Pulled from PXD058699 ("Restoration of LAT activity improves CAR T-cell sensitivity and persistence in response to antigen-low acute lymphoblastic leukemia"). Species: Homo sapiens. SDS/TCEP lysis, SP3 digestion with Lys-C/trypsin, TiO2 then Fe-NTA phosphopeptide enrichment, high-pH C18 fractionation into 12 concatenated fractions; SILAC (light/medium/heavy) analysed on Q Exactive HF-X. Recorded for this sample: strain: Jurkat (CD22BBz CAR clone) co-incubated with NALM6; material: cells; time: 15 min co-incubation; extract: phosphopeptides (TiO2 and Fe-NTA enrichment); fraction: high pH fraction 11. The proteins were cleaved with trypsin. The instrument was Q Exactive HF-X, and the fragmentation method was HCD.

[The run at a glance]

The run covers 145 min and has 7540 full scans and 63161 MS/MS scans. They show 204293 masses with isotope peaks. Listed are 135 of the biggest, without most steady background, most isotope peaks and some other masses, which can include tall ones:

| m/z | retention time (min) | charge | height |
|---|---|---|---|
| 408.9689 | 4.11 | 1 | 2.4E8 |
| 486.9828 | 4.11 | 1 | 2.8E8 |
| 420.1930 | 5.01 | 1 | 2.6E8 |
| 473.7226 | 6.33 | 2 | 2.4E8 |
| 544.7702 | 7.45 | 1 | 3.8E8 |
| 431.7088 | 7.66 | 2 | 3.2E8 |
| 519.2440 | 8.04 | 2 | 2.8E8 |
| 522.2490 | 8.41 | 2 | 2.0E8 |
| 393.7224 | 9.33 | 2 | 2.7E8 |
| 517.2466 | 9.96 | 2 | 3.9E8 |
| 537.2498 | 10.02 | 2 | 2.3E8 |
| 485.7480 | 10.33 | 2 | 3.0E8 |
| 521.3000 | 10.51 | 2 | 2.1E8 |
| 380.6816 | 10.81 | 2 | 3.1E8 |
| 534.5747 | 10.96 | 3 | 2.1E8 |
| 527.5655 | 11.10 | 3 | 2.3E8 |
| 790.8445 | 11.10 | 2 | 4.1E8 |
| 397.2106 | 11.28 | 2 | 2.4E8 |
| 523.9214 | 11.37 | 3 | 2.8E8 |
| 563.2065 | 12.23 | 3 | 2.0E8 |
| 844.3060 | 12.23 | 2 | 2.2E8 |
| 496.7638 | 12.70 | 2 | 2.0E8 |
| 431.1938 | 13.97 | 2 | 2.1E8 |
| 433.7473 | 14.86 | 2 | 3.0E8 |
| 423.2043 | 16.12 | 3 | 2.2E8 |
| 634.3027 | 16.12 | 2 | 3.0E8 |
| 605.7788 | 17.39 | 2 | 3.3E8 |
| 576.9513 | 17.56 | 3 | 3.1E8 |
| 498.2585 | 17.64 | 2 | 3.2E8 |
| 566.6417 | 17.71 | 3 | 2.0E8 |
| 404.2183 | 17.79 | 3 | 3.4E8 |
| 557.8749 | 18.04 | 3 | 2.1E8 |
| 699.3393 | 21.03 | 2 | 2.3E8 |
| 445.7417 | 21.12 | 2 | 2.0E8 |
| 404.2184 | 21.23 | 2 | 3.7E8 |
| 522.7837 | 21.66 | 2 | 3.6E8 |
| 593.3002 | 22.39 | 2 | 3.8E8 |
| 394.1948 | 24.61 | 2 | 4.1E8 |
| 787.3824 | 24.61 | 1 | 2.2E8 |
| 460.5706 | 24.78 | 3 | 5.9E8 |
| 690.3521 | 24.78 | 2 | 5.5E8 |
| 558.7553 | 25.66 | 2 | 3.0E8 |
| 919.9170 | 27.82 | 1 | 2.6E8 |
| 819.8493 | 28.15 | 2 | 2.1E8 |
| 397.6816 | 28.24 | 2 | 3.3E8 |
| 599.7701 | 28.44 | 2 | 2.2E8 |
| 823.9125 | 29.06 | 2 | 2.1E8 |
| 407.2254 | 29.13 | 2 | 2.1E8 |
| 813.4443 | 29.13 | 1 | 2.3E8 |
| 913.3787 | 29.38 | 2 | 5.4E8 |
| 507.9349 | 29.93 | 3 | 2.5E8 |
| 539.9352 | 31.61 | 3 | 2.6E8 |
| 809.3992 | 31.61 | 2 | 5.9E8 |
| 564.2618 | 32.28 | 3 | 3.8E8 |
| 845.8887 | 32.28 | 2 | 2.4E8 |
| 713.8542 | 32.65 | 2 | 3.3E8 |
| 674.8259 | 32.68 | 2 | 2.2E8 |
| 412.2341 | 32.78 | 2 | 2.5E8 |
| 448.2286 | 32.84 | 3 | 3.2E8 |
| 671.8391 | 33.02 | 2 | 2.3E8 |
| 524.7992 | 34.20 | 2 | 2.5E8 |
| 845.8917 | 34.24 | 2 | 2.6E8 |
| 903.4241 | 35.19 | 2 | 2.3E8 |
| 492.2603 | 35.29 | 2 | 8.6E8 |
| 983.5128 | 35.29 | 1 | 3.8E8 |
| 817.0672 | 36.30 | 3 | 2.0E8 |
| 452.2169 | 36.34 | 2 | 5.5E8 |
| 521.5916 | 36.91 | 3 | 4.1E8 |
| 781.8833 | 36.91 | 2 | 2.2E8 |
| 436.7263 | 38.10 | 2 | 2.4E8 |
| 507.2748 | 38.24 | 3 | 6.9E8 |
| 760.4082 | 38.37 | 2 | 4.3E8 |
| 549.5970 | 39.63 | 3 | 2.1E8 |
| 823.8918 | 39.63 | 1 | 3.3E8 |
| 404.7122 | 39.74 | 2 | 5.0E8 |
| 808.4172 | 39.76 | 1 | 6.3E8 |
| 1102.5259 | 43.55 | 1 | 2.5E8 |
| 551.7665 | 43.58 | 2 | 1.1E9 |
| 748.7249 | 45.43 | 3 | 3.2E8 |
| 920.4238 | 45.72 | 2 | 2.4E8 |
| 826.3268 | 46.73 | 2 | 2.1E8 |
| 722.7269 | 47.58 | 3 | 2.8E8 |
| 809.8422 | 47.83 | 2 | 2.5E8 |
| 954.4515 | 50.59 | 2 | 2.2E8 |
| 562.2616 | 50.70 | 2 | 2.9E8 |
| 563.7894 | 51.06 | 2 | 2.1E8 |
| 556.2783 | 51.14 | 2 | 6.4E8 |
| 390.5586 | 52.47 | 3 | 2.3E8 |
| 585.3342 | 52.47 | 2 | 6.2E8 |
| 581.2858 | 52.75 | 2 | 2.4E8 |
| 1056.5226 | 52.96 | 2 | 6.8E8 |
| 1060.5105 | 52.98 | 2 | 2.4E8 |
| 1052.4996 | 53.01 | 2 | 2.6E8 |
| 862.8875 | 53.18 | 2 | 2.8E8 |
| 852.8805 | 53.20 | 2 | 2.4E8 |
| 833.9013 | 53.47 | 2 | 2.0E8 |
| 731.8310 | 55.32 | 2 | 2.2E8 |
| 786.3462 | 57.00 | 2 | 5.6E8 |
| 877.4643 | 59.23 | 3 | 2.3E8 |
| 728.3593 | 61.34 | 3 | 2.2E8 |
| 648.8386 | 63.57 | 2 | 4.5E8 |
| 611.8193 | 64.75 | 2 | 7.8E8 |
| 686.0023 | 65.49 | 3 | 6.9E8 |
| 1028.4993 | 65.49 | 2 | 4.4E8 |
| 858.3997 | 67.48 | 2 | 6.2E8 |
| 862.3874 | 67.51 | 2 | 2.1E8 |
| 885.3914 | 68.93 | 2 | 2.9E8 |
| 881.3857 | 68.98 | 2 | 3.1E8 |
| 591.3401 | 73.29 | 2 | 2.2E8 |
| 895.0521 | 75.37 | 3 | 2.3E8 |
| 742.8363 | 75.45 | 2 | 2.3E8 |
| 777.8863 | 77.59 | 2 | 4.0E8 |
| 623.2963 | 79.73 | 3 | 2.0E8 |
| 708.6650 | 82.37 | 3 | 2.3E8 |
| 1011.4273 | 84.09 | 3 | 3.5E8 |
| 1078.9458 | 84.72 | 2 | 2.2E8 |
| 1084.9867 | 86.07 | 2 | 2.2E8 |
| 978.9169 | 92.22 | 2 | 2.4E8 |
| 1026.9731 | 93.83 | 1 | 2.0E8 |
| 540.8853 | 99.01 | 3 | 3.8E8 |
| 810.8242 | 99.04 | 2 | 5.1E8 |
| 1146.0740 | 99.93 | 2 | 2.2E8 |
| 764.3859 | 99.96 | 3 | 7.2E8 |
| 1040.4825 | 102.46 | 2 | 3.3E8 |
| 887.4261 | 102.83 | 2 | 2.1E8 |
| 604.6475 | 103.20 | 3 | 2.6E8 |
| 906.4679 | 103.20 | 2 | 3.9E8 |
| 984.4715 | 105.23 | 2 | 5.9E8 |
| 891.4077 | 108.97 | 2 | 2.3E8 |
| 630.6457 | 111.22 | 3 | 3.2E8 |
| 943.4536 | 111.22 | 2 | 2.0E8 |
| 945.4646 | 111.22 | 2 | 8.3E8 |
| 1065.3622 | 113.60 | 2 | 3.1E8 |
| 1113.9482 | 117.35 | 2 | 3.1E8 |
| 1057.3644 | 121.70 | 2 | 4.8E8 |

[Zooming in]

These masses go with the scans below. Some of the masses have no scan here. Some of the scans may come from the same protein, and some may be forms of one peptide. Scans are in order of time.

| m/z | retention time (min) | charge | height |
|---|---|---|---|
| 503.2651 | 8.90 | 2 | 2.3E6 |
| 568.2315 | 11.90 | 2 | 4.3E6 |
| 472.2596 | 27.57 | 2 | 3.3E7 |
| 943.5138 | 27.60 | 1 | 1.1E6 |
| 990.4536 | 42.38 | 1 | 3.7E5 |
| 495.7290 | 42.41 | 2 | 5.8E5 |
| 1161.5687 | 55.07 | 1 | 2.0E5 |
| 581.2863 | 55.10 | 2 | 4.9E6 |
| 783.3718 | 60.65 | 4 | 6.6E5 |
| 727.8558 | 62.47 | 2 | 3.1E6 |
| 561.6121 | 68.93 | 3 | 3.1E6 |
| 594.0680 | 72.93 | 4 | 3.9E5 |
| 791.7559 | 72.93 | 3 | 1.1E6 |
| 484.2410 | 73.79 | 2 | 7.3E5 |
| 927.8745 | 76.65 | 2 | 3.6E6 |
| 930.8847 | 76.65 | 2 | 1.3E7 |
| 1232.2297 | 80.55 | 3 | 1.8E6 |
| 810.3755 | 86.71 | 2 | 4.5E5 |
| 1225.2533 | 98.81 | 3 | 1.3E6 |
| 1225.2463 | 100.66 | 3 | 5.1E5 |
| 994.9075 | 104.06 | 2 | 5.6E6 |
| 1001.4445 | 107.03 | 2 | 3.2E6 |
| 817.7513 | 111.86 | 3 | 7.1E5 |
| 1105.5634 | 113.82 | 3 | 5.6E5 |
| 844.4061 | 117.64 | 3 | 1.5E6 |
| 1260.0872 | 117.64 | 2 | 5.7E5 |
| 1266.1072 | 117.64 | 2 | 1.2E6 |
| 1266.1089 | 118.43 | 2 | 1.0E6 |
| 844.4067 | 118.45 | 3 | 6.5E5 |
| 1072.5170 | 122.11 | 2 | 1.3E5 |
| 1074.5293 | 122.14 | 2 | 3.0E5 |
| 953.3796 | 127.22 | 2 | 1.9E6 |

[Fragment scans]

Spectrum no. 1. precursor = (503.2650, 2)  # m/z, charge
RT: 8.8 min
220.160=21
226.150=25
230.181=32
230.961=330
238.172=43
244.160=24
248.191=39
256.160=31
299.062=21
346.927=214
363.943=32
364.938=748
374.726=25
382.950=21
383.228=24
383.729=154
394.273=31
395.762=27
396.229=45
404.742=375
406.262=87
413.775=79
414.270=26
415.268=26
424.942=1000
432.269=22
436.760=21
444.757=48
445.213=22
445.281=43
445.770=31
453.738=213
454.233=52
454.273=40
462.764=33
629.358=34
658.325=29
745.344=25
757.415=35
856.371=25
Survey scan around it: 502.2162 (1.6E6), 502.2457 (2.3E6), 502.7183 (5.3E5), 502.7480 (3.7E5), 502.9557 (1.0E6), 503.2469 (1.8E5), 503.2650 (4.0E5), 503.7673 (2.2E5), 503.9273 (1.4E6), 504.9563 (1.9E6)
What each peak is:
220.160	y2-H2O
238.172	y2
244.160	b2-NH3
406.262	y4
415.268	b4-H2O
454.273	precursor-H3PO4++
745.344	y7
757.415	b8-H3PO4
856.371	y8-NH3
Sequences that fit:
1. K(+4)QATS(ph)PASK(+4), 0.55
2. K(+4)QAT(ph)SPASK(+4), 0.30

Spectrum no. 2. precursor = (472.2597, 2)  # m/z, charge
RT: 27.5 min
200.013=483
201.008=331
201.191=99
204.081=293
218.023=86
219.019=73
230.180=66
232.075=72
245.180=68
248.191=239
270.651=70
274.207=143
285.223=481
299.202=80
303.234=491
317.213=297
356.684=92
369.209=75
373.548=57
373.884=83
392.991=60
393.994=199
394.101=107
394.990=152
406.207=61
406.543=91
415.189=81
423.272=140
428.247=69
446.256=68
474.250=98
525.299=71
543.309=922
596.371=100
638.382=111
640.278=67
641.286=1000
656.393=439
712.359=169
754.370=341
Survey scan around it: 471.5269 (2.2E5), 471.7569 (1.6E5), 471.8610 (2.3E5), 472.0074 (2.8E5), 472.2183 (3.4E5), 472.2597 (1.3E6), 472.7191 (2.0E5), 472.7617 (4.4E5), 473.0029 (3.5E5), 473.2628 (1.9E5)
What each peak is:
230.180	y2-H2O
248.191	y2
285.223	b3-H2O
303.234	b3
317.213	y3-H3PO4
394.101	PES(ph) internal
415.189	y3
423.272	precursor-H3PO4++
446.256	y4-H3PO4
543.309	y5-H3PO4
641.286	y5
656.393	y6-H3PO4
754.370	y6
Sequences that fit:
1. GK(+4)LPES(ph)PK(+4), 0.99

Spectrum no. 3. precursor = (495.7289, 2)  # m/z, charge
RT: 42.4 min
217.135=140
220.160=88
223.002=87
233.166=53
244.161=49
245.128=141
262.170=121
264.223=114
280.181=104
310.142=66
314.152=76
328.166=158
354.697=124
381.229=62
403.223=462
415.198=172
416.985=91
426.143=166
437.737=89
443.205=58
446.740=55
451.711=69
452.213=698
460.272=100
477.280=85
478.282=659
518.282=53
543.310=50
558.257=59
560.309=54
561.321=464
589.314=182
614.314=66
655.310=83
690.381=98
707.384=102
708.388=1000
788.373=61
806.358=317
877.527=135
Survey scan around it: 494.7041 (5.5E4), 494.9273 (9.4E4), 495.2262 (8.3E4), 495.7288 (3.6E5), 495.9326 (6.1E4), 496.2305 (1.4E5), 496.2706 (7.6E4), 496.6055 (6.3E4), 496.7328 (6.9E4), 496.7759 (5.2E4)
What each peak is:
217.135	PF-CO internal
245.128	PF internal
262.170	y2-H2O
280.181	y2
314.152	b3-H2O
354.697	y6-H3PO4++
381.229	y3
403.223	y7-H3PO4++
415.198	b4-H3PO4
426.143	PFT(ph) internal
443.205	y7-H2O++
446.740	precursor-H3PO4++
452.213	y7++
460.272	y4-H2O
478.282	y4
561.321	y5-H3PO4
708.388	y6-H3PO4
806.358	y6
Sequences that fit:
1. SPFT(ph)PTEK(+4), 0.99

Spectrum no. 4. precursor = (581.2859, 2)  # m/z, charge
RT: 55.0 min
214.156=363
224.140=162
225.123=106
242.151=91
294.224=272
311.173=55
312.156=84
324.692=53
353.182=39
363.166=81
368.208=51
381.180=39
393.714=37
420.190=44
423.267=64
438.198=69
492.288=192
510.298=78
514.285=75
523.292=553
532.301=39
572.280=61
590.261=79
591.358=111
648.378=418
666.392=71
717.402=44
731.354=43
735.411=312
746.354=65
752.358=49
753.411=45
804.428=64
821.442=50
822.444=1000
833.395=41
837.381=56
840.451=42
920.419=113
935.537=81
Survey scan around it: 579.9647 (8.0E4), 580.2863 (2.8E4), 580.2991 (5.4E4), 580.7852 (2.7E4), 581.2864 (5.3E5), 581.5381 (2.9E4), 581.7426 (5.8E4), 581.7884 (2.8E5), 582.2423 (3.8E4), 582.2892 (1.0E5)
What each peak is:
214.156	a2
224.140	b2-H2O
225.123	b2-NH3
242.151	b2
294.224	y2
311.173	b3-H2O
312.156	b3-NH3
324.692	y6-H3PO4++
368.208	y7-H3PO4++
423.267	y3
492.288	y4-H3PO4
532.301	precursor-H3PO4++
572.280	precursor-H2O++
590.261	y4
591.358	y5-H3PO4
648.378	y6-H3PO4
735.411	y7-H3PO4
746.354	y6
822.444	y8-H3PO4
833.395	y7
920.419	y8
Sequences that fit:
1. QLSSGVS(ph)EIR(+6), 0.99

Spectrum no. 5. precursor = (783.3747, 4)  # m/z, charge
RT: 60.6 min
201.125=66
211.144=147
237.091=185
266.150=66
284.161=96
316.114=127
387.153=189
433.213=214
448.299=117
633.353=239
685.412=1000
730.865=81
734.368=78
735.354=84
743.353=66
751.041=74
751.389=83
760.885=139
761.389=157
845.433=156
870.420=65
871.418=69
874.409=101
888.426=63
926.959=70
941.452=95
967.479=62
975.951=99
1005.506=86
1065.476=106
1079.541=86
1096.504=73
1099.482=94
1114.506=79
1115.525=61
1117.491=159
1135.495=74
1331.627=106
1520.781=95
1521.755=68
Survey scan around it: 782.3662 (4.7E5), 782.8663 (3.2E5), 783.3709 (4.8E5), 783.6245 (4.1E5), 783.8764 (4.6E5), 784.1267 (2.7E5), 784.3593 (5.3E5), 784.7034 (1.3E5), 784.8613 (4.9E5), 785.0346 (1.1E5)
What each peak is:
211.144	b2
633.353	y5
760.885	y14++
761.389	y14++ isotope
845.433	y7
967.479	y19-H2O++
1079.541	y9
1520.781	y14
Sequences that fit:
1. LPPAAAEHS(ph)PQTAAGMPSVASPHPDPQEQK(+4), 0.35
2. LPPAAAEHSPQT(ph)AAGMPSVASPHPDPQEQK(+4), 0.25

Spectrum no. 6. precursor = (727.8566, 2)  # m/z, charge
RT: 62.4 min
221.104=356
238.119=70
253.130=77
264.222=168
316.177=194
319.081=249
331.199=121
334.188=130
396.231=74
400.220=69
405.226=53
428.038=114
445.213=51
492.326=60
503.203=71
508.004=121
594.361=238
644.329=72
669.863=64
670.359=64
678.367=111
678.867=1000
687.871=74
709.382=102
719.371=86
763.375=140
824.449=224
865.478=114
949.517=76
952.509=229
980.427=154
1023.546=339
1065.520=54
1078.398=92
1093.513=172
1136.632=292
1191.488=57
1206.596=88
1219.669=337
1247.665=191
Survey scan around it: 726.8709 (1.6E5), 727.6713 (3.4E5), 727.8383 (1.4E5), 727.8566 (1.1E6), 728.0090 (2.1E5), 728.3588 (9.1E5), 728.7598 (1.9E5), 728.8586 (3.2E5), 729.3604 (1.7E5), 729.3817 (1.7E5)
What each peak is:
221.104	b2-H3PO4
264.222	y2
319.081	b2
334.188	b3-H3PO4
405.226	b4-H3PO4
503.203	b4
594.361	y5
678.867	precursor-H3PO4++
709.382	y6
763.375	b8-H3PO4
865.478	y8
952.509	y9
980.427	b10-H3PO4
1023.546	y10
1078.398	b10
1093.513	b11-H3PO4
1136.632	y11
1191.488	b11
1206.596	b12-H3PO4
1219.669	y12-H3PO4
Sequences that fit:
1. HT(ph)IASGVDC(cam)GLLK(+4), 0.99

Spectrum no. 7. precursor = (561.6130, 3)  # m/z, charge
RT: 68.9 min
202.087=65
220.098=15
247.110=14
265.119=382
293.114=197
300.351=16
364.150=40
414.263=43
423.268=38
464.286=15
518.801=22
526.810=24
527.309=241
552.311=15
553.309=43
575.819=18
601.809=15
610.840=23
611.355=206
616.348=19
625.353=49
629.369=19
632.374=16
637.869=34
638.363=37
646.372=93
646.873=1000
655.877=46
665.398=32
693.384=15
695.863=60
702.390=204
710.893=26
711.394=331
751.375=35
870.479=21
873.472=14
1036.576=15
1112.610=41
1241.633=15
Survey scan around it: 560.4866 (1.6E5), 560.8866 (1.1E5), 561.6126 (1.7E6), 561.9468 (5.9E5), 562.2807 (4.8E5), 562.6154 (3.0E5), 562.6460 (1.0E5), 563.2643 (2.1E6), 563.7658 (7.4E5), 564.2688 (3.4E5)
What each peak is:
265.119	a2
293.114	b2
364.150	b3
414.263	y6++
423.268	y3
518.801	y8-NH3++
527.309	y8++
552.311	y4
601.809	y9-H2O++
611.355	y10-H3PO4++
646.873	y11-H3PO4++
665.398	y5
695.863	y11++
711.394	y12-H3PO4++
751.375	y12-H2O++
1036.576	y8-NH3
Sequences that fit:
1. YEAVS(ph)PER(+6)LELER(+6), 0.99

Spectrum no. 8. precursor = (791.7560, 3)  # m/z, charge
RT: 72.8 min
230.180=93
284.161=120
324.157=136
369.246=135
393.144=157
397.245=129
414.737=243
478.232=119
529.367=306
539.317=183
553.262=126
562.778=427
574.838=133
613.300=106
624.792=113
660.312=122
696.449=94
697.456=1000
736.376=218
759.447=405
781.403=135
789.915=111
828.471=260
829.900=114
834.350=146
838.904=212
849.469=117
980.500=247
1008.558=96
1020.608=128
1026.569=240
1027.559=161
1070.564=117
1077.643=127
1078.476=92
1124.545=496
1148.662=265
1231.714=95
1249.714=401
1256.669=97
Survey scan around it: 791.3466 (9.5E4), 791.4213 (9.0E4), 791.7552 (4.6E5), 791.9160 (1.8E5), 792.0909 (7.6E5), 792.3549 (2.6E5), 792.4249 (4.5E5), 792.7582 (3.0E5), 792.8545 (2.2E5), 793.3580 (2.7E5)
What each peak is:
230.180	b2
284.161	PSV internal
324.157	PPE internal
369.246	y3
397.245	PSVL internal
414.737	y8-H3PO4++
529.367	b5
539.317	b11++
553.262	PPEGAT internal
562.778	y10++
574.838	b12++
613.300	y11++
697.456	b7
759.447	y7
789.915	y16-H3PO4++
828.471	y8-H3PO4
829.900	y16-H2O++
838.904	y16++
1020.608	b10
1026.569	y10-H3PO4
1027.559	b21-H3PO4++
1124.545	y10
1148.662	b12
1231.714	b13-H2O
1249.714	b13
Sequences that fit:
1. K(+4)PSVLPAPPEGATPTS(ph)PVGHFAK(+4), 0.98

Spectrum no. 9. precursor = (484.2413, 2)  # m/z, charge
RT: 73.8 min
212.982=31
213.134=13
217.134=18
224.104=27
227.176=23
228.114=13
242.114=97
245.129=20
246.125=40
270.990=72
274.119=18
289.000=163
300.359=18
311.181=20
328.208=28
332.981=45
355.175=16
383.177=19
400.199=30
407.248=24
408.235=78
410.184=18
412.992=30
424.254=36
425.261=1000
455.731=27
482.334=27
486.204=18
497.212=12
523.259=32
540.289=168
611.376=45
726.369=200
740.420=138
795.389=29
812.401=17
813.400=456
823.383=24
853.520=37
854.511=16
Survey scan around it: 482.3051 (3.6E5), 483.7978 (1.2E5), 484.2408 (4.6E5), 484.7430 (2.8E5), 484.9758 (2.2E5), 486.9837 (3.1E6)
What each peak is:
217.134	PF-CO internal
224.104	b3-H2O
242.114	b3
245.129	PF internal
246.125	SW-CO internal
274.119	SW internal
311.181	y2-NH3
328.208	y2
355.175	y5-NH3++
407.248	y3-H2O
408.235	y3-NH3
410.184	b4-H2O
425.261	y3
455.731	y7++
523.259	y4-NH3
540.289	y4
726.369	y5
795.389	y6-H2O
813.400	y6
Sequences that fit:
1. GPSWDPFR(+6), 0.99

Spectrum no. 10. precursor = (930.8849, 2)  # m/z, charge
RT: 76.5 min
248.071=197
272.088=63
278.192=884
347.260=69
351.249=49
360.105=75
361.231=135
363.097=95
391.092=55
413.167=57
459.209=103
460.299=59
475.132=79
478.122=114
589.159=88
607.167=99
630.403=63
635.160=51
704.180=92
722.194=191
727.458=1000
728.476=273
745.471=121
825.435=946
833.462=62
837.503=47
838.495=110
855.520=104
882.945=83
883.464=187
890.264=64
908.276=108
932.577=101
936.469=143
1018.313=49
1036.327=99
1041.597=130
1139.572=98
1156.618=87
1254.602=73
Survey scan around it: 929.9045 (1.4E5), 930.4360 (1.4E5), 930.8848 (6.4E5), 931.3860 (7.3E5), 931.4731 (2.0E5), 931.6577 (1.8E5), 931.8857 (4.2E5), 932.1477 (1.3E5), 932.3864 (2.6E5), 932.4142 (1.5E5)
What each peak is:
248.071	b2
278.192	y2
360.105	DDE internal
361.231	y3-H3PO4
363.097	b3
391.092	C(cam)DD internal
459.209	y3
460.299	y4-H3PO4
475.132	DDED internal
478.122	b4
589.159	b5-H2O
607.167	b5
630.403	y6-H3PO4
704.180	b6-H2O
722.194	b6
727.458	y7-H3PO4
825.435	y7
855.520	y8-H3PO4
890.264	b7-H2O
908.276	b7
936.469	y8-NH3
1036.327	b8
1041.597	y9-H3PO4
1139.572	y9
1156.618	y10-H3PO4
1254.602	y10
Sequences that fit:
1. SC(cam)DDEDWQPGLVT(ph)PR(+6), 0.99

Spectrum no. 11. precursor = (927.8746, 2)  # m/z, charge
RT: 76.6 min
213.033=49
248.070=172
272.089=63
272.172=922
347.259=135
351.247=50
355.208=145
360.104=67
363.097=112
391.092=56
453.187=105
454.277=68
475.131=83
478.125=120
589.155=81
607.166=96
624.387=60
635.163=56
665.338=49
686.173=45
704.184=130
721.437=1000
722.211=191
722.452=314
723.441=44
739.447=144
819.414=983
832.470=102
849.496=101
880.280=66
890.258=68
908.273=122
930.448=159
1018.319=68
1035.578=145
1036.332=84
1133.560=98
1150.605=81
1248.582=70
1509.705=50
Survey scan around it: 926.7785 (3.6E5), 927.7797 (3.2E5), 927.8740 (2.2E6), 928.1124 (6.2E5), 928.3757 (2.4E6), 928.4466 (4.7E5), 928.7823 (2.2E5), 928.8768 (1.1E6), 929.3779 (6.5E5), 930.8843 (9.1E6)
Compared with scan 10, the neutral mass is about 6.02 Da lighter. Recurring here: scan 10's b2, b3, b4, b5, b7 and b8. Moved by the same mass: that scan's y2 to 272.172, y3 to 453.187, y7 to 819.414, y9 to 1133.560, y10 to 1248.582.
What each peak is:
248.070	b2
272.172	y2
355.208	y3-H3PO4
360.104	DDE internal
363.097	b3
391.092	C(cam)DD internal
453.187	y3
454.277	y4-H3PO4
475.131	DDED internal
478.125	b4
589.155	b5-H2O
607.166	b5
624.387	y6-H3PO4
665.338	y5
704.184	b6-H2O
721.437	y7-H3PO4
819.414	y7
849.496	y8-H3PO4
880.280	a7
890.258	b7-H2O
908.273	b7
930.448	y8-NH3
1018.319	b8-H2O
1035.578	y9-H3PO4
1036.332	b8
1133.560	y9
1150.605	y10-H3PO4
1248.582	y10
1509.705	y13-H3PO4
Sequences that fit:
1. SC(cam)DDEDWQPGLVT(ph)PR, 0.99

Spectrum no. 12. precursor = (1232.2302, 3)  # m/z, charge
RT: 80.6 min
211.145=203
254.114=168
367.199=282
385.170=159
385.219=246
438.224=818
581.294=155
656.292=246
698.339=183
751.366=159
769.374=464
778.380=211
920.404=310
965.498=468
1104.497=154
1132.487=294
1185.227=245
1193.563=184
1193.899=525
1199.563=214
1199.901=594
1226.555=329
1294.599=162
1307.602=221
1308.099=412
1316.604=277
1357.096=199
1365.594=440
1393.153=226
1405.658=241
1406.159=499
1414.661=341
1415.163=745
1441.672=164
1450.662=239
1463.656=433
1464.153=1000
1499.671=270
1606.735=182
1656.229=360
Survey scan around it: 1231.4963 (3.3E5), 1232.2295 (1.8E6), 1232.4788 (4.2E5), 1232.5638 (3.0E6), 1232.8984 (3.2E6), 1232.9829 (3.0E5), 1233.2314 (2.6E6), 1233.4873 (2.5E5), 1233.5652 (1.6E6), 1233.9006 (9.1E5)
What each peak is:
211.145	b2
367.199	b4-H2O
438.224	y3
581.294	PSEAPV internal
698.339	b7
751.366	b8-H2O
769.374	b8
920.404	y7
965.498	b10
1132.487	y9
1193.563	b25-NH3++
1199.563	precursor-H3PO4+++
1199.901	precursor-H3PO4+++ isotope
1226.555	precursor-NH3+++
1316.604	y25-H3PO4++
1365.594	y25++
1414.661	y27-H3PO4++
1415.163	y27-H3PO4++ isotope
1463.656	y27++
1464.153	y27++ isotope
Sequences that fit:
1. LPSSPSEAPVPTQATAGPHFQGSASC(cam)PDTLTS(ph)PC(cam)R(+6), 0.45
2. LPSSPSEAPVPTQATAGPHFQGSASC(cam)PDTLT(ph)SPC(cam)R(+6), 0.05
3. LPSSPSEAPVPTQATAGPHFQGSASC(cam)PDT(ph)LTSPC(cam)R(+6), 0.05

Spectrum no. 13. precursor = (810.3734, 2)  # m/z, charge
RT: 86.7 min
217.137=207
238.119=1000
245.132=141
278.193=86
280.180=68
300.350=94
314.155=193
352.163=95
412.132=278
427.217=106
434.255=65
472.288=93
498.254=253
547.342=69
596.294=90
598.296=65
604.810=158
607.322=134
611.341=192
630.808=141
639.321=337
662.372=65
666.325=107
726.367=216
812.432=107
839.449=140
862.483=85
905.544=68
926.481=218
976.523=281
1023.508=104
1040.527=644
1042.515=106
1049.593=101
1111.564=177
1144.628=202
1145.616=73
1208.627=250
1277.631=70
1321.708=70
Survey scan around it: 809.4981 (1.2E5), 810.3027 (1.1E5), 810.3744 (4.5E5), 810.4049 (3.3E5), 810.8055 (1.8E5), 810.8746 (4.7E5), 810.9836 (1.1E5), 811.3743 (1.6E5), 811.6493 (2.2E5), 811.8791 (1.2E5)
What each peak is:
217.137	a2
245.132	b2
280.180	y2
314.155	b3-H3PO4
412.132	b3
427.217	y3
434.255	y4-CH4SO
498.254	y4
547.342	y5-CH4SO
596.294	b6-H3PO4
604.810	y11++
611.341	y5
639.321	y12-H3PO4++
662.372	y6-CH4SO
726.367	y6
839.449	y7
862.483	y8-CH4SO
926.481	y8
976.523	y9-CH4SO
1023.508	y9-NH3
1040.527	y9
1111.564	y10
1208.627	y11
1277.631	y12-H3PO4
Sequences that fit:
1. MLS(ph)PANSLDIAM(ox)EK(+4), 0.99

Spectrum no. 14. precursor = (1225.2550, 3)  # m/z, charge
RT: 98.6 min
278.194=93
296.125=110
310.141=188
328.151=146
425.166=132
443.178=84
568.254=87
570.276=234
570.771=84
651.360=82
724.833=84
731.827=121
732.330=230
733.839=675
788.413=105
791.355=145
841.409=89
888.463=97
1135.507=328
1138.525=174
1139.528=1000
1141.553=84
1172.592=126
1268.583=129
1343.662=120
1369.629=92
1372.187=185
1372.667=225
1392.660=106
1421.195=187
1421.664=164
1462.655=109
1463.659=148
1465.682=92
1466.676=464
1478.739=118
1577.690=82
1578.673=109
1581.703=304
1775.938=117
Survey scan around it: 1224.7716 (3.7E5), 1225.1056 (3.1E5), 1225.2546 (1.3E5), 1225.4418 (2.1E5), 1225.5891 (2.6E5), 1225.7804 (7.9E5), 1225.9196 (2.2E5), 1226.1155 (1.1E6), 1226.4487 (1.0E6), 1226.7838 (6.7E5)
What each peak is:
278.194	y2
651.360	y6
788.413	y7
888.463	y17++
1172.592	y23-H3PO4++
1343.662	y27-H3PO4++
1372.187	y28-H3PO4++
1392.660	y27++
1478.739	y14
1775.938	y17
Sequences that fit:
1. AGSAGQTFLGPSSAPVSTDS(ph)PSLGGSQTLFHTSGQPR(+6), 0.40
2. AGSAGQTFLGPSSAPVS(ph)TDSPSLGGSQTLFHTSGQPR(+6), 0.10
3. AGSAGQTFLGPSSAPVST(ph)DSPSLGGSQTLFHTSGQPR(+6), 0.05

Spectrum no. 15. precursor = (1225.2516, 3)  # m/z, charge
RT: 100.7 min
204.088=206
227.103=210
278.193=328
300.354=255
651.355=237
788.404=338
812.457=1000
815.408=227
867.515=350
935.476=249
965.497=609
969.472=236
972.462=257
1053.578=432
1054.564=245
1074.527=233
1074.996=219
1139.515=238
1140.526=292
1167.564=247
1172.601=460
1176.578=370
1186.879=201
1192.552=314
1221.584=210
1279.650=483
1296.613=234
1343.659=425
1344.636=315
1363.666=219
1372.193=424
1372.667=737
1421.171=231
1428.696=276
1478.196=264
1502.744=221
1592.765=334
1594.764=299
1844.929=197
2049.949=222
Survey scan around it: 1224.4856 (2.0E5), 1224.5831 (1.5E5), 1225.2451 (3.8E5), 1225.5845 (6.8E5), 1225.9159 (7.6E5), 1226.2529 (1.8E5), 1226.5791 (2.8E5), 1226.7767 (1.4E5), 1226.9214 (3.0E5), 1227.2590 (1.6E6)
What each peak is:
278.193	y2
651.355	y6
788.404	y7
815.408	b9-H2O
935.476	y8
969.472	b11-H2O
1074.527	b12
1172.601	y23-H3PO4++
1221.584	y23++
1343.659	y27-H3PO4++
1372.193	y28-H3PO4++
1421.171	y28++
1428.696	b16
1592.765	y31-H2O++
1844.929	y18-H3PO4
Sequences that fit:
1. AGSAGQTFLGPSSAPVSTDSPSLGGSQT(ph)LFHTSGQPR(+6), 0.30
2. AGSAGQTFLGPSSAPVSTDSPSLGGS(ph)QTLFHTSGQPR(+6), 0.25
3. AGSAGQTFLGPSSAPVSTDSPS(ph)LGGSQTLFHTSGQPR(+6), 0.15
4. AGSAGQTFLGPSSAPVSTDS(ph)PSLGGSQTLFHTSGQPR(+6), 0.15

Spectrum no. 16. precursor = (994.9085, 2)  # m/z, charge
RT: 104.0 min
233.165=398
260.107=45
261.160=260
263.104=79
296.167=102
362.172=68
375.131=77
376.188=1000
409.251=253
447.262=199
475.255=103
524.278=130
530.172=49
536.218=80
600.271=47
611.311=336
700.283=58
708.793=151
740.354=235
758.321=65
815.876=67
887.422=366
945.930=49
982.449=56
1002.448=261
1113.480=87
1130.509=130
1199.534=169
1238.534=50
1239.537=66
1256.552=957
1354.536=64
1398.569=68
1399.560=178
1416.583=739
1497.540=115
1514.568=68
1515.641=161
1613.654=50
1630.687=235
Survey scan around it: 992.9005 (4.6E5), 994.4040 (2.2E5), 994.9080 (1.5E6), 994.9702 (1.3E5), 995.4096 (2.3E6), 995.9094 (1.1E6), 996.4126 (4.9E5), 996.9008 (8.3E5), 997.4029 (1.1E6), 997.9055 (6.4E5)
What each peak is:
233.165	a2
260.107	VC(cam) internal
261.160	b2
263.104	FD internal
296.167	y2
362.172	FDV internal
375.131	DVC(cam) internal
376.188	b3
409.251	y3
447.262	a4
475.255	b4
524.278	y4
600.271	y10-H3PO4++
611.311	y5
708.793	y12-H3PO4++
740.354	y6
887.422	y7
1002.448	y8
1113.480	y9-NH3
1130.509	y9
1199.534	y10-H3PO4
1256.552	y11-H3PO4
1354.536	y11
1416.583	y12-H3PO4
1497.540	y12-NH3
1514.568	y12
1515.641	y13-H3PO4
1630.687	y14-H3PO4
Sequences that fit:
1. LFDVC(cam)GS(ph)QDFESDLDR(+6), 0.99

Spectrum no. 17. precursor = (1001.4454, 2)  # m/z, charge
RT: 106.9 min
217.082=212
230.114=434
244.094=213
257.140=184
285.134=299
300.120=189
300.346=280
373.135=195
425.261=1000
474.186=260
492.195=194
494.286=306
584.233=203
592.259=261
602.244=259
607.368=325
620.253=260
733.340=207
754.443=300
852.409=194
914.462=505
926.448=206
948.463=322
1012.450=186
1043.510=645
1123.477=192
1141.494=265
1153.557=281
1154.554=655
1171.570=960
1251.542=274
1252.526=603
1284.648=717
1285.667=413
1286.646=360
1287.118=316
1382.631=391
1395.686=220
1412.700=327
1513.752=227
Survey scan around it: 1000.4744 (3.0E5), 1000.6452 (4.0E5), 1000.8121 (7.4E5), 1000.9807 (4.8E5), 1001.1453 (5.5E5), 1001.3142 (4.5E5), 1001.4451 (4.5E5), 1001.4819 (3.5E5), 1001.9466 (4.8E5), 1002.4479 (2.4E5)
What each peak is:
217.082	SE internal
230.114	TQ internal
244.094	b3-H2O
373.135	b4-H2O
425.261	y3
474.186	b5-H2O
492.195	b5
494.286	y4-H3PO4
592.259	y4
602.244	b6-H2O
607.368	y5-H3PO4
620.253	b6
733.340	b7
754.443	y6-H3PO4
852.409	y6
914.462	y7-H3PO4
1012.450	y7
1043.510	y8-H3PO4
1123.477	y8-H2O
1141.494	y8
1171.570	y9-H3PO4
1251.542	y9-H2O
1252.526	y9-NH3
1284.648	y10-H3PO4
1382.631	y10
1412.700	y11-H3PO4
1513.752	y12-H3PO4
Sequences that fit:
1. SSSETQIQEC(cam)FLS(ph)PFR(+6), 0.99

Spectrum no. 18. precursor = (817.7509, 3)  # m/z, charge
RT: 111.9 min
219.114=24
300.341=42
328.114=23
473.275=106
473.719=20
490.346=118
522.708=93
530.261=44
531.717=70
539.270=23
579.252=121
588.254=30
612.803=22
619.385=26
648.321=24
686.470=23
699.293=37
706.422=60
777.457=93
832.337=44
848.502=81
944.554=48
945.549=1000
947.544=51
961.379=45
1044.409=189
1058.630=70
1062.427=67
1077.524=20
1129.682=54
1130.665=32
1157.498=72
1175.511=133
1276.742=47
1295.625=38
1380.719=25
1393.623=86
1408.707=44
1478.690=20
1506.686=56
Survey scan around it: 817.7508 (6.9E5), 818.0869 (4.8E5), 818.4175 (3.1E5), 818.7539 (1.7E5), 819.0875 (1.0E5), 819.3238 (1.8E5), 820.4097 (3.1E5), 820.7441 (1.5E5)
What each peak is:
219.114	FA internal
473.275	y9++
490.346	y4
522.708	b10-H2O++
531.717	b10++
539.270	b11-H3PO4++
579.252	b11-H2O++
588.254	b11++
612.803	b12-H3PO4++
619.385	y5
648.321	b13-H3PO4++
699.293	b7-H2O
706.422	y6
777.457	y7
832.337	b8
848.502	y8
945.549	y9
961.379	b9
1044.409	b10-H2O
1058.630	y10
1062.427	b10
1077.524	b11-H3PO4
1129.682	y11
1157.498	b11-H2O
1175.511	b11
1276.742	y12
1295.625	b13-H3PO4
1393.623	b13
1408.707	b14-H3PO4
1506.686	b14
Sequences that fit:
1. R(+6)GSS(ph)GSVDETLFALPAASEPVIR(+6), 0.40
2. R(+6)GS(ph)SGSVDETLFALPAASEPVIR(+6), 0.35
3. R(+6)GSSGS(ph)VDETLFALPAASEPVIR(+6), 0.25

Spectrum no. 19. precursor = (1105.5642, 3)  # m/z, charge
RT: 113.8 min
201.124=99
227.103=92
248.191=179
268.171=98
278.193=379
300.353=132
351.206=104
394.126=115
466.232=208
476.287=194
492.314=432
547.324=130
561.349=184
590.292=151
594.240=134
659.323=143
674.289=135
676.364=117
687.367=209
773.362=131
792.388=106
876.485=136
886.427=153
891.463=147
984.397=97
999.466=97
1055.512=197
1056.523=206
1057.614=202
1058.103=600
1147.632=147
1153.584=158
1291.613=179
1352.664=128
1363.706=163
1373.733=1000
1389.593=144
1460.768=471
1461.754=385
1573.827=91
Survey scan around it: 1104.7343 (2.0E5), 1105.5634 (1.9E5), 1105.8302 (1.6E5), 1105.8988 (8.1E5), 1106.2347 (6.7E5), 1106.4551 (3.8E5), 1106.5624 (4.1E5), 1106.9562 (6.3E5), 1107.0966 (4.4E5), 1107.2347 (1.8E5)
What each peak is:
201.124	SL internal
227.103	PE internal
248.191	y2
351.206	PPGV internal
466.232	PPGVD internal
476.287	y4
492.314	b4-H3PO4
547.324	y5
590.292	b4
676.364	y6
687.367	y13++
876.485	y8
1055.512	b9
1056.523	b9 isotope
1147.632	y11
1373.733	y13
1460.768	y14
1573.827	y15
Sequences that fit:
1. K(+4)YT(ph)LPPGVDPTQVSSSLSPEGTLTVEAPMPK(+4), 0.75
2. K(+4)Y(ph)TLPPGVDPTQVSSSLSPEGTLTVEAPMPK(+4), 0.15

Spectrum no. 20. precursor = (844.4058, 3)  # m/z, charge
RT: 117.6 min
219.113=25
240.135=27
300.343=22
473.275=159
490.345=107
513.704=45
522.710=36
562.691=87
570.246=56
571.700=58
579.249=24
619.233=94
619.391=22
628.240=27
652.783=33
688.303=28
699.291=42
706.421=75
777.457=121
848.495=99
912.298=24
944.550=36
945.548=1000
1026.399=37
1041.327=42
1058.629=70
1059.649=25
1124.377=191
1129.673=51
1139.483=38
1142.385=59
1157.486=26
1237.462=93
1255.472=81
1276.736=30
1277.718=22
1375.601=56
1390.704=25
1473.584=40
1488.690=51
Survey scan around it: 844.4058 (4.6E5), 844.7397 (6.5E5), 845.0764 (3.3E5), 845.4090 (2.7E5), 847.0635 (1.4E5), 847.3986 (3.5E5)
What each peak is:
219.113	FA internal
240.135	PAA internal
473.275	y9++
490.345	y4
522.710	b10-H3PO4++
562.691	b10-H2O++
571.700	b10++
579.249	b11-H3PO4++
619.233	b11-H2O++
619.391	y5
628.240	b11++
652.783	b12-H3PO4++
688.303	b13-H3PO4++
699.291	b7-H3PO4
706.421	y6
777.457	y7
848.495	y8
912.298	b8
945.548	y9
1058.629	y10
1124.377	b10-H2O
1129.673	y11
1142.385	b10
1157.486	b11-H3PO4
1237.462	b11-H2O
1255.472	b11
1276.736	y12
1375.601	b13-H3PO4
1473.584	b13
1488.690	b14-H3PO4
Sequences that fit:
1. R(+6)GS(ph)SGS(ph)VDETLFALPAASEPVIR(+6), 0.35
2. R(+6)GSS(ph)GS(ph)VDETLFALPAASEPVIR(+6), 0.35
3. R(+6)GS(ph)S(ph)GSVDETLFALPAASEPVIR(+6), 0.30

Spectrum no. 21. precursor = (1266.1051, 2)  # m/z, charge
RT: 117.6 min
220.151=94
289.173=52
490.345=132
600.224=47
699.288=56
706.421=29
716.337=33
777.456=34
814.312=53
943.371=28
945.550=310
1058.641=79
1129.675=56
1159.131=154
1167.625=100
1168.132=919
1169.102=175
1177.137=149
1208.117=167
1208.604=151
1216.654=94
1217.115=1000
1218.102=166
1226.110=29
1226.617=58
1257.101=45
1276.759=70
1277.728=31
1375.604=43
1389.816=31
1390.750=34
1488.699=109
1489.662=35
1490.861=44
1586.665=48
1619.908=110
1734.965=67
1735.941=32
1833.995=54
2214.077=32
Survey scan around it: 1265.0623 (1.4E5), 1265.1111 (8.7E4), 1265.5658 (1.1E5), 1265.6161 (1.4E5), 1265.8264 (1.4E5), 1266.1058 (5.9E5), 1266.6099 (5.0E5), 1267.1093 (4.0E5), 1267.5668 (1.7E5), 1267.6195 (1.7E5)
What each peak is:
220.151	b2
289.173	b3-H3PO4
490.345	y4
600.224	b6-H3PO4
699.288	b7-H3PO4
706.421	y6
777.456	y7
814.312	b8-H3PO4
943.371	b9-H3PO4
945.550	y9
1058.641	y10
1129.675	y11
1217.115	precursor-H3PO4++
1257.101	precursor-H2O++
1276.759	y12
1375.604	b13-H3PO4
1389.816	y13
1488.699	b14-H3PO4
1490.861	y14
1586.665	b14
1619.908	y15
1734.965	y16
1833.995	y17
2214.077	y21-H3PO4
Sequences that fit:
1. R(+6)GS(ph)SGS(ph)VDETLFALPAASEPVIR(+6), 0.50
2. R(+6)GS(ph)S(ph)GSVDETLFALPAASEPVIR(+6), 0.40
3. R(+6)GSS(ph)GS(ph)VDETLFALPAASEPVIR(+6), 0.10

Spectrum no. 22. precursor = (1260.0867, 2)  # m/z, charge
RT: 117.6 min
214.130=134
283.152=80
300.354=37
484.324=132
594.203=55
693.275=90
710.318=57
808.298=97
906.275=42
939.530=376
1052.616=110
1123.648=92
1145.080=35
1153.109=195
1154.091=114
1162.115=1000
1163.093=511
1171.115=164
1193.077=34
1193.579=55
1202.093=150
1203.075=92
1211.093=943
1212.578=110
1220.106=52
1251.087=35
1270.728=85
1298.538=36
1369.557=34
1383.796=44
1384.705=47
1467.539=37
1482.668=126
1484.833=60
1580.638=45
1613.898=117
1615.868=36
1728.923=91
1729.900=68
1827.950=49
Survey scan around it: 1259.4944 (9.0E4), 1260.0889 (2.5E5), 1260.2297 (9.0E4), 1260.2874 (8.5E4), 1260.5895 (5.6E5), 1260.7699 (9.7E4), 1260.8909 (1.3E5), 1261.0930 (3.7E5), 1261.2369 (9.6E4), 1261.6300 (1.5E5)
What each peak is:
214.130	b2
283.152	b3-H3PO4
484.324	y4
594.203	b6-H3PO4
693.275	b7-H3PO4
808.298	b8-H3PO4
906.275	b8
939.530	y9
1052.616	y10
1123.648	y11
1211.093	precursor-H3PO4++
1251.087	precursor-H2O++
1270.728	y12
1298.538	b12-H3PO4
1369.557	b13-H3PO4
1383.796	y13
1467.539	b13
1482.668	b14-H3PO4
1484.833	y14
1580.638	b14
1613.898	y15
1728.923	y16
1827.950	y17
Sequences that fit:
1. RGS(ph)SGS(ph)VDETLFALPAASEPVIR, 0.45
2. RGS(ph)S(ph)GSVDETLFALPAASEPVIR, 0.40
3. RGSS(ph)GS(ph)VDETLFALPAASEPVIR, 0.10

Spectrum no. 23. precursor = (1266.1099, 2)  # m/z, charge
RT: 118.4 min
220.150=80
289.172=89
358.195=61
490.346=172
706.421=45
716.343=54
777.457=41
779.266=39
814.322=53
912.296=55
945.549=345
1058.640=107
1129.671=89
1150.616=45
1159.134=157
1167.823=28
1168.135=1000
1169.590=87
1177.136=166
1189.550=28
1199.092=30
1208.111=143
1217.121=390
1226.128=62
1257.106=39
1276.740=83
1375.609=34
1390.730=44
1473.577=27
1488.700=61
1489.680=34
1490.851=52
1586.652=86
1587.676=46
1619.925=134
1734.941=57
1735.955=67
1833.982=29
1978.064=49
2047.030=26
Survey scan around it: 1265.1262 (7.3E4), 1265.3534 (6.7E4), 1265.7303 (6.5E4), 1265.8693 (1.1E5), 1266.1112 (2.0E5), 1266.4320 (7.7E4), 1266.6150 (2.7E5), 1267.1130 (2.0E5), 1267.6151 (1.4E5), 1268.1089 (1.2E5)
What each peak is:
220.150	b2
289.172	b3-H3PO4
490.346	y4
706.421	y6
777.457	y7
779.266	b7-H2O
814.322	b8-H3PO4
912.296	b8
945.549	y9
1058.640	y10
1129.671	y11
1217.121	precursor-H3PO4++
1257.106	precursor-H2O++
1276.740	y12
1375.609	b13-H3PO4
1473.577	b13
1488.700	b14-H3PO4
1586.652	b14
1619.925	y15
1734.941	y16
1735.955	y16 isotope
1978.064	y19
Sequences that fit:
1. R(+6)GS(ph)S(ph)GSVDETLFALPAASEPVIR(+6), 0.90
2. R(+6)GS(ph)SGS(ph)VDETLFALPAASEPVIR(+6), 0.10

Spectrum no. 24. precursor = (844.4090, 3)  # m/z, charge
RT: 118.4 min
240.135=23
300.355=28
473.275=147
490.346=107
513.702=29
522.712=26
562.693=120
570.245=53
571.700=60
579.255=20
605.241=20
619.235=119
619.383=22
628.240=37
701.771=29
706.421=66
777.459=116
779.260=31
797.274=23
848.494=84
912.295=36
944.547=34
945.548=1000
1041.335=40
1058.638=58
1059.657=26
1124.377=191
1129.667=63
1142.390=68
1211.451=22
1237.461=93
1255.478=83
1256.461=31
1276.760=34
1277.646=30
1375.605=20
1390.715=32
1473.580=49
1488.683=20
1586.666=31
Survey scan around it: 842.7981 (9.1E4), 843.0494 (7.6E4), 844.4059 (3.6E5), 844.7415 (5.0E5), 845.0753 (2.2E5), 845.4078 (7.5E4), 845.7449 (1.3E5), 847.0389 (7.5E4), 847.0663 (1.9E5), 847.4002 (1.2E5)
The same neutral mass as scan 23, at another charge and at about the same time. Shared peaks include scan 23's b14, y4, y6, y7, y9, y10, y11 and y12.
What each peak is:
240.135	PAA internal
473.275	y9++
490.346	y4
522.712	b10-H3PO4++
562.693	b10-H2O++
571.700	b10++
579.255	b11-H3PO4++
619.235	b11-H2O++
619.383	y5
628.240	b11++
701.771	b12++
706.421	y6
777.459	y7
779.260	b7-H2O
797.274	b7
848.494	y8
912.295	b8
945.548	y9
1041.335	b9
1058.638	y10
1124.377	b10-H2O
1129.667	y11
1142.390	b10
1237.461	b11-H2O
1255.478	b11
1276.760	y12
1375.605	b13-H3PO4
1473.580	b13
1488.683	b14-H3PO4
1586.666	b14
Sequences that fit:
1. R(+6)GS(ph)S(ph)GSVDETLFALPAASEPVIR(+6), 0.55
2. R(+6)GS(ph)SGS(ph)VDETLFALPAASEPVIR(+6), 0.20
3. R(+6)GSS(ph)GS(ph)VDETLFALPAASEPVIR(+6), 0.20

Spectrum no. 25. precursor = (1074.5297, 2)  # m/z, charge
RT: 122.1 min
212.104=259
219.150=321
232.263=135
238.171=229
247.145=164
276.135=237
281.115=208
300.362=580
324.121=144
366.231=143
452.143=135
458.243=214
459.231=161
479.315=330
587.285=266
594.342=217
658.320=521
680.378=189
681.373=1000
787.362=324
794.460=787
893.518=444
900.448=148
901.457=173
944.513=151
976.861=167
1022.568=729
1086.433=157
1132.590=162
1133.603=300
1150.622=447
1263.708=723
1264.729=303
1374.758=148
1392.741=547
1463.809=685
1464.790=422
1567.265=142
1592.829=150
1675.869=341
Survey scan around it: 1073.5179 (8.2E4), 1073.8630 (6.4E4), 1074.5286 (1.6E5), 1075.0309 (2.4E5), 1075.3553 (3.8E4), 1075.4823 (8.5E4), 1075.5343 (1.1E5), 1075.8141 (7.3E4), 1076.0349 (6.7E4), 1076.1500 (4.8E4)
What each peak is:
219.150	a2
238.171	y2
247.145	b2
276.135	FQ internal
366.231	y3
458.243	b4-H3PO4
479.315	y4
587.285	b5-H3PO4
594.342	y5
658.320	b6-H3PO4
681.373	y6
787.362	b7-H3PO4
794.460	y7
893.518	y8
900.448	b8-H3PO4
1022.568	y9
1133.603	y10-NH3
1150.622	y10
1263.708	y11
1374.758	y12-H2O
1392.741	y12
1463.809	y13
1592.829	y14
1675.869	y15-H3PO4
Sequences that fit:
1. VFQT(ph)EAELQEVISDLQSK(+4), 0.99

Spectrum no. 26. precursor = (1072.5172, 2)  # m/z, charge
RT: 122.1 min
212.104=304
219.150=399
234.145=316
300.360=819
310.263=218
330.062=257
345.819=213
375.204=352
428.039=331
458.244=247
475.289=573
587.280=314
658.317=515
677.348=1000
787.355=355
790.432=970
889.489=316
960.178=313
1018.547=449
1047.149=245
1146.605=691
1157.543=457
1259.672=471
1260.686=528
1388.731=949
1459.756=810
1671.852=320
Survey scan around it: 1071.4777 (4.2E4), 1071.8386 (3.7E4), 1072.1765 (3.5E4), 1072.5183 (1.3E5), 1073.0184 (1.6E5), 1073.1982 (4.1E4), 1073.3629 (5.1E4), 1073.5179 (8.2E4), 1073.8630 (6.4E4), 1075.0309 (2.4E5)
Compared with scan 25, this peptide measures about 4.03 Da lighter. Moved by the same mass: scan 25's y2 to 234.145, y4 to 475.289, y6 to 677.348, y7 to 790.432, y8 to 889.489.
What each peak is:
219.150	a2
234.145	y2
375.204	b3
458.244	b4-H3PO4
475.289	y4
587.280	b5-H3PO4
658.317	b6-H3PO4
677.348	y6
787.355	b7-H3PO4
790.432	y7
889.489	y8
1018.547	y9
1146.605	y10
1157.543	b10-H3PO4
1259.672	y11
1260.686	y11 isotope
1388.731	y12
1459.756	y13
1671.852	y15-H3PO4
Sequences that fit:
1. VFQT(ph)EAELQEVISDLQSK, 0.99

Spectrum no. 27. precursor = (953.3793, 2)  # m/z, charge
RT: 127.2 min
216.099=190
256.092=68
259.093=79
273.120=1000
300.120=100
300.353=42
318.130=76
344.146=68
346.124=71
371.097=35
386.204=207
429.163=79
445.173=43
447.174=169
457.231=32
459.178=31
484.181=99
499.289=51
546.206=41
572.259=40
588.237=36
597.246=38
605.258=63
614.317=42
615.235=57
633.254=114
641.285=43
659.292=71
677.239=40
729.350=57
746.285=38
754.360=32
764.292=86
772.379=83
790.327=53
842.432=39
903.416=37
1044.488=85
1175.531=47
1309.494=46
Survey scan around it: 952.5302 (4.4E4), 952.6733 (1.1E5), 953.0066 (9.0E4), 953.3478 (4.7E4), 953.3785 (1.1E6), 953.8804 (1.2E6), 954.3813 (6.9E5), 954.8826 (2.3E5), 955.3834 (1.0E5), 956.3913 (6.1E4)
What each peak is:
216.099	y2-H3PO4
259.093	EE internal
273.120	y3-H3PO4
300.120	b3-H2O
318.130	b3
344.146	DLD internal
346.124	SEE internal
371.097	y3
386.204	y4-H3PO4
429.163	b4-H2O
445.173	EEW internal
447.174	b4
457.231	LDDL internal
484.181	y4
499.289	y5-H3PO4
605.258	a5
614.317	y6-H3PO4
633.254	b5
729.350	y7-H3PO4
746.285	b6-H2O
764.292	b6
842.432	y8-H3PO4
1044.488	y10-H3PO4
1175.531	y11-H3PO4
1309.494	b11
Sequences that fit:
1. TSEEWMSDLDDLLGS(ph)Q, 0.99

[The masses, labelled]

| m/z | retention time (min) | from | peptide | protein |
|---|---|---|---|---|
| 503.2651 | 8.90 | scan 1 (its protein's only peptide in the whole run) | K(+4)QATS(ph)PASK(+4) (site uncertain) | UBTF (rests on one peptide) |
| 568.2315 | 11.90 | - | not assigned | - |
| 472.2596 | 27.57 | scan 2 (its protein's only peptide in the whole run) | GK(+4)LPES(ph)PK(+4) | UBTF (rests on one peptide) |
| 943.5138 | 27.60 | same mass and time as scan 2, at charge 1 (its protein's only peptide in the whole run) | GK(+4)LPES(ph)PK(+4) | UBTF (rests on one peptide) |
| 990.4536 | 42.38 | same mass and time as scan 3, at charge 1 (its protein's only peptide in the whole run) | SPFT(ph)PTEK(+4) | HIVEP1 (rests on one peptide) |
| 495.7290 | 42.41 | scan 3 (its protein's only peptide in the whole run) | SPFT(ph)PTEK(+4) | HIVEP1 (rests on one peptide) |
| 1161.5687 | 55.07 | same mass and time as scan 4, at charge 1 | QLSSGVS(ph)EIR(+6) | HSPB1 |
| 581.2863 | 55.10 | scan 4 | QLSSGVS(ph)EIR(+6) | HSPB1 |
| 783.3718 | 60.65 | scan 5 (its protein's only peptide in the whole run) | LPPAAAEHS(ph)PQTAAGMPSVASPHPDPQEQK(+4) (only a guess) | HIVEP1, if the peptide is right (rests on one peptide) |
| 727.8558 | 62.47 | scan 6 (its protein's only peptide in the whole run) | HT(ph)IASGVDC(cam)GLLK(+4) | SAPCD2 (rests on one peptide) |
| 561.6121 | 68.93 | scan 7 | YEAVS(ph)PER(+6)LELER(+6) | MAML1 |
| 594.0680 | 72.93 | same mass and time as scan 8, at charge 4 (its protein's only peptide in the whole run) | K(+4)PSVLPAPPEGATPTS(ph)PVGHFAK(+4) | FOXO4 (rests on one peptide) |
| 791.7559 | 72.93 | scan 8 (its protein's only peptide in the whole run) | K(+4)PSVLPAPPEGATPTS(ph)PVGHFAK(+4) | FOXO4 (rests on one peptide) |
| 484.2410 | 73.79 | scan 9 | GPSWDPFR(+6) | HSPB1 |
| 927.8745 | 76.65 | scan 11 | SC(cam)DDEDWQPGLVT(ph)PR | RAD54L |
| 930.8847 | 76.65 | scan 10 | SC(cam)DDEDWQPGLVT(ph)PR(+6) | RAD54L |
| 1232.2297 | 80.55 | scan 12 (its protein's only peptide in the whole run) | LPSSPSEAPVPTQATAGPHFQGSASC(cam)PDTLTS(ph)PC(cam)R(+6) (only a guess) | PLEKHG4B, if the peptide is right (rests on one peptide) |
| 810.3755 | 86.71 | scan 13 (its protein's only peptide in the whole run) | MLS(ph)PANSLDIAM(ox)EK(+4) | HIVEP1 (rests on one peptide) |
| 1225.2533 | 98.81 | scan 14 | AGSAGQTFLGPSSAPVSTDS(ph)PSLGGSQTLFHTSGQPR(+6) (only a guess) | MAML1, if the peptide is right |
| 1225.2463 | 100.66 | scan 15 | AGSAGQTFLGPSSAPVSTDSPSLGGSQT(ph)LFHTSGQPR(+6) (site uncertain) | MAML1 |
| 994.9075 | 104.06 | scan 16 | LFDVC(cam)GS(ph)QDFESDLDR(+6) | RAD50 |
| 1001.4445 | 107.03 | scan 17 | SSSETQIQEC(cam)FLS(ph)PFR(+6) | RAD54L |
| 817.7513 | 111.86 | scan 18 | R(+6)GSS(ph)GSVDETLFALPAASEPVIR(+6) (site uncertain) | RTN4 |
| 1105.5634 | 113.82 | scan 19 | K(+4)YT(ph)LPPGVDPTQVSSSLSPEGTLTVEAPMPK(+4) (site uncertain) | HSPB1 |
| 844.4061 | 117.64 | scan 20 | R(+6)GS(ph)SGS(ph)VDETLFALPAASEPVIR(+6) (site uncertain) | RTN4 |
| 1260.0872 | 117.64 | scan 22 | RGS(ph)SGS(ph)VDETLFALPAASEPVIR (site uncertain) | RTN4 |
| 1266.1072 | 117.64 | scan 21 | R(+6)GS(ph)SGS(ph)VDETLFALPAASEPVIR(+6) (site uncertain) | RTN4 |
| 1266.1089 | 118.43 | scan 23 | R(+6)GS(ph)S(ph)GSVDETLFALPAASEPVIR(+6) (site uncertain) | RTN4 |
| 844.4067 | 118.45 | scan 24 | R(+6)GS(ph)S(ph)GSVDETLFALPAASEPVIR(+6) (site uncertain) | RTN4 |
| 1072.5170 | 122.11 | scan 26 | VFQT(ph)EAELQEVISDLQSK | RAD50 |
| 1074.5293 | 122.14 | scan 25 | VFQT(ph)EAELQEVISDLQSK(+4) | RAD50 |
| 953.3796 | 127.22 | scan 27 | TSEEWMSDLDDLLGS(ph)Q | MAML1 |

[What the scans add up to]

- Scans 1 and 2: 2 peptides of Nucleolar transcription factor 1 (UBTF, P17480). These scans cover residues 385-393 and 479-486 of its 764 residues.
- Scans 3 and 13: 2 peptides of Zinc finger protein 40 (HIVEP1, P15822). These scans cover residues 812-819 and 1747-1760 of its 2718 residues. Scan 5 may belong here too.
- Scans 4, 9 and 19: 3 peptides of Heat shock protein beta-1 (HSPB1, P04792). These scans cover residues 13-20, 80-89 and 141-171 of its 205 residues.
- Scans 7, 15 and 27: 3 peptides of Mastermind-like protein 1 (MAML1, Q92585). These scans cover residues 41-53, 319-355 and 1001-1016 of its 1016 residues. Scan 14 may belong here too.
- Scans 10, 11 and 17: 2 peptides of DNA repair and recombination protein RAD54-like (RAD54L, Q92698). These scans cover residues 19-33 and 37-52 of its 747 residues.
- Scans 16, 25 and 26: 2 peptides of DNA repair protein RAD50 (RAD50, Q92878). These scans cover residues 629-644 and 687-704 of its 1312 residues.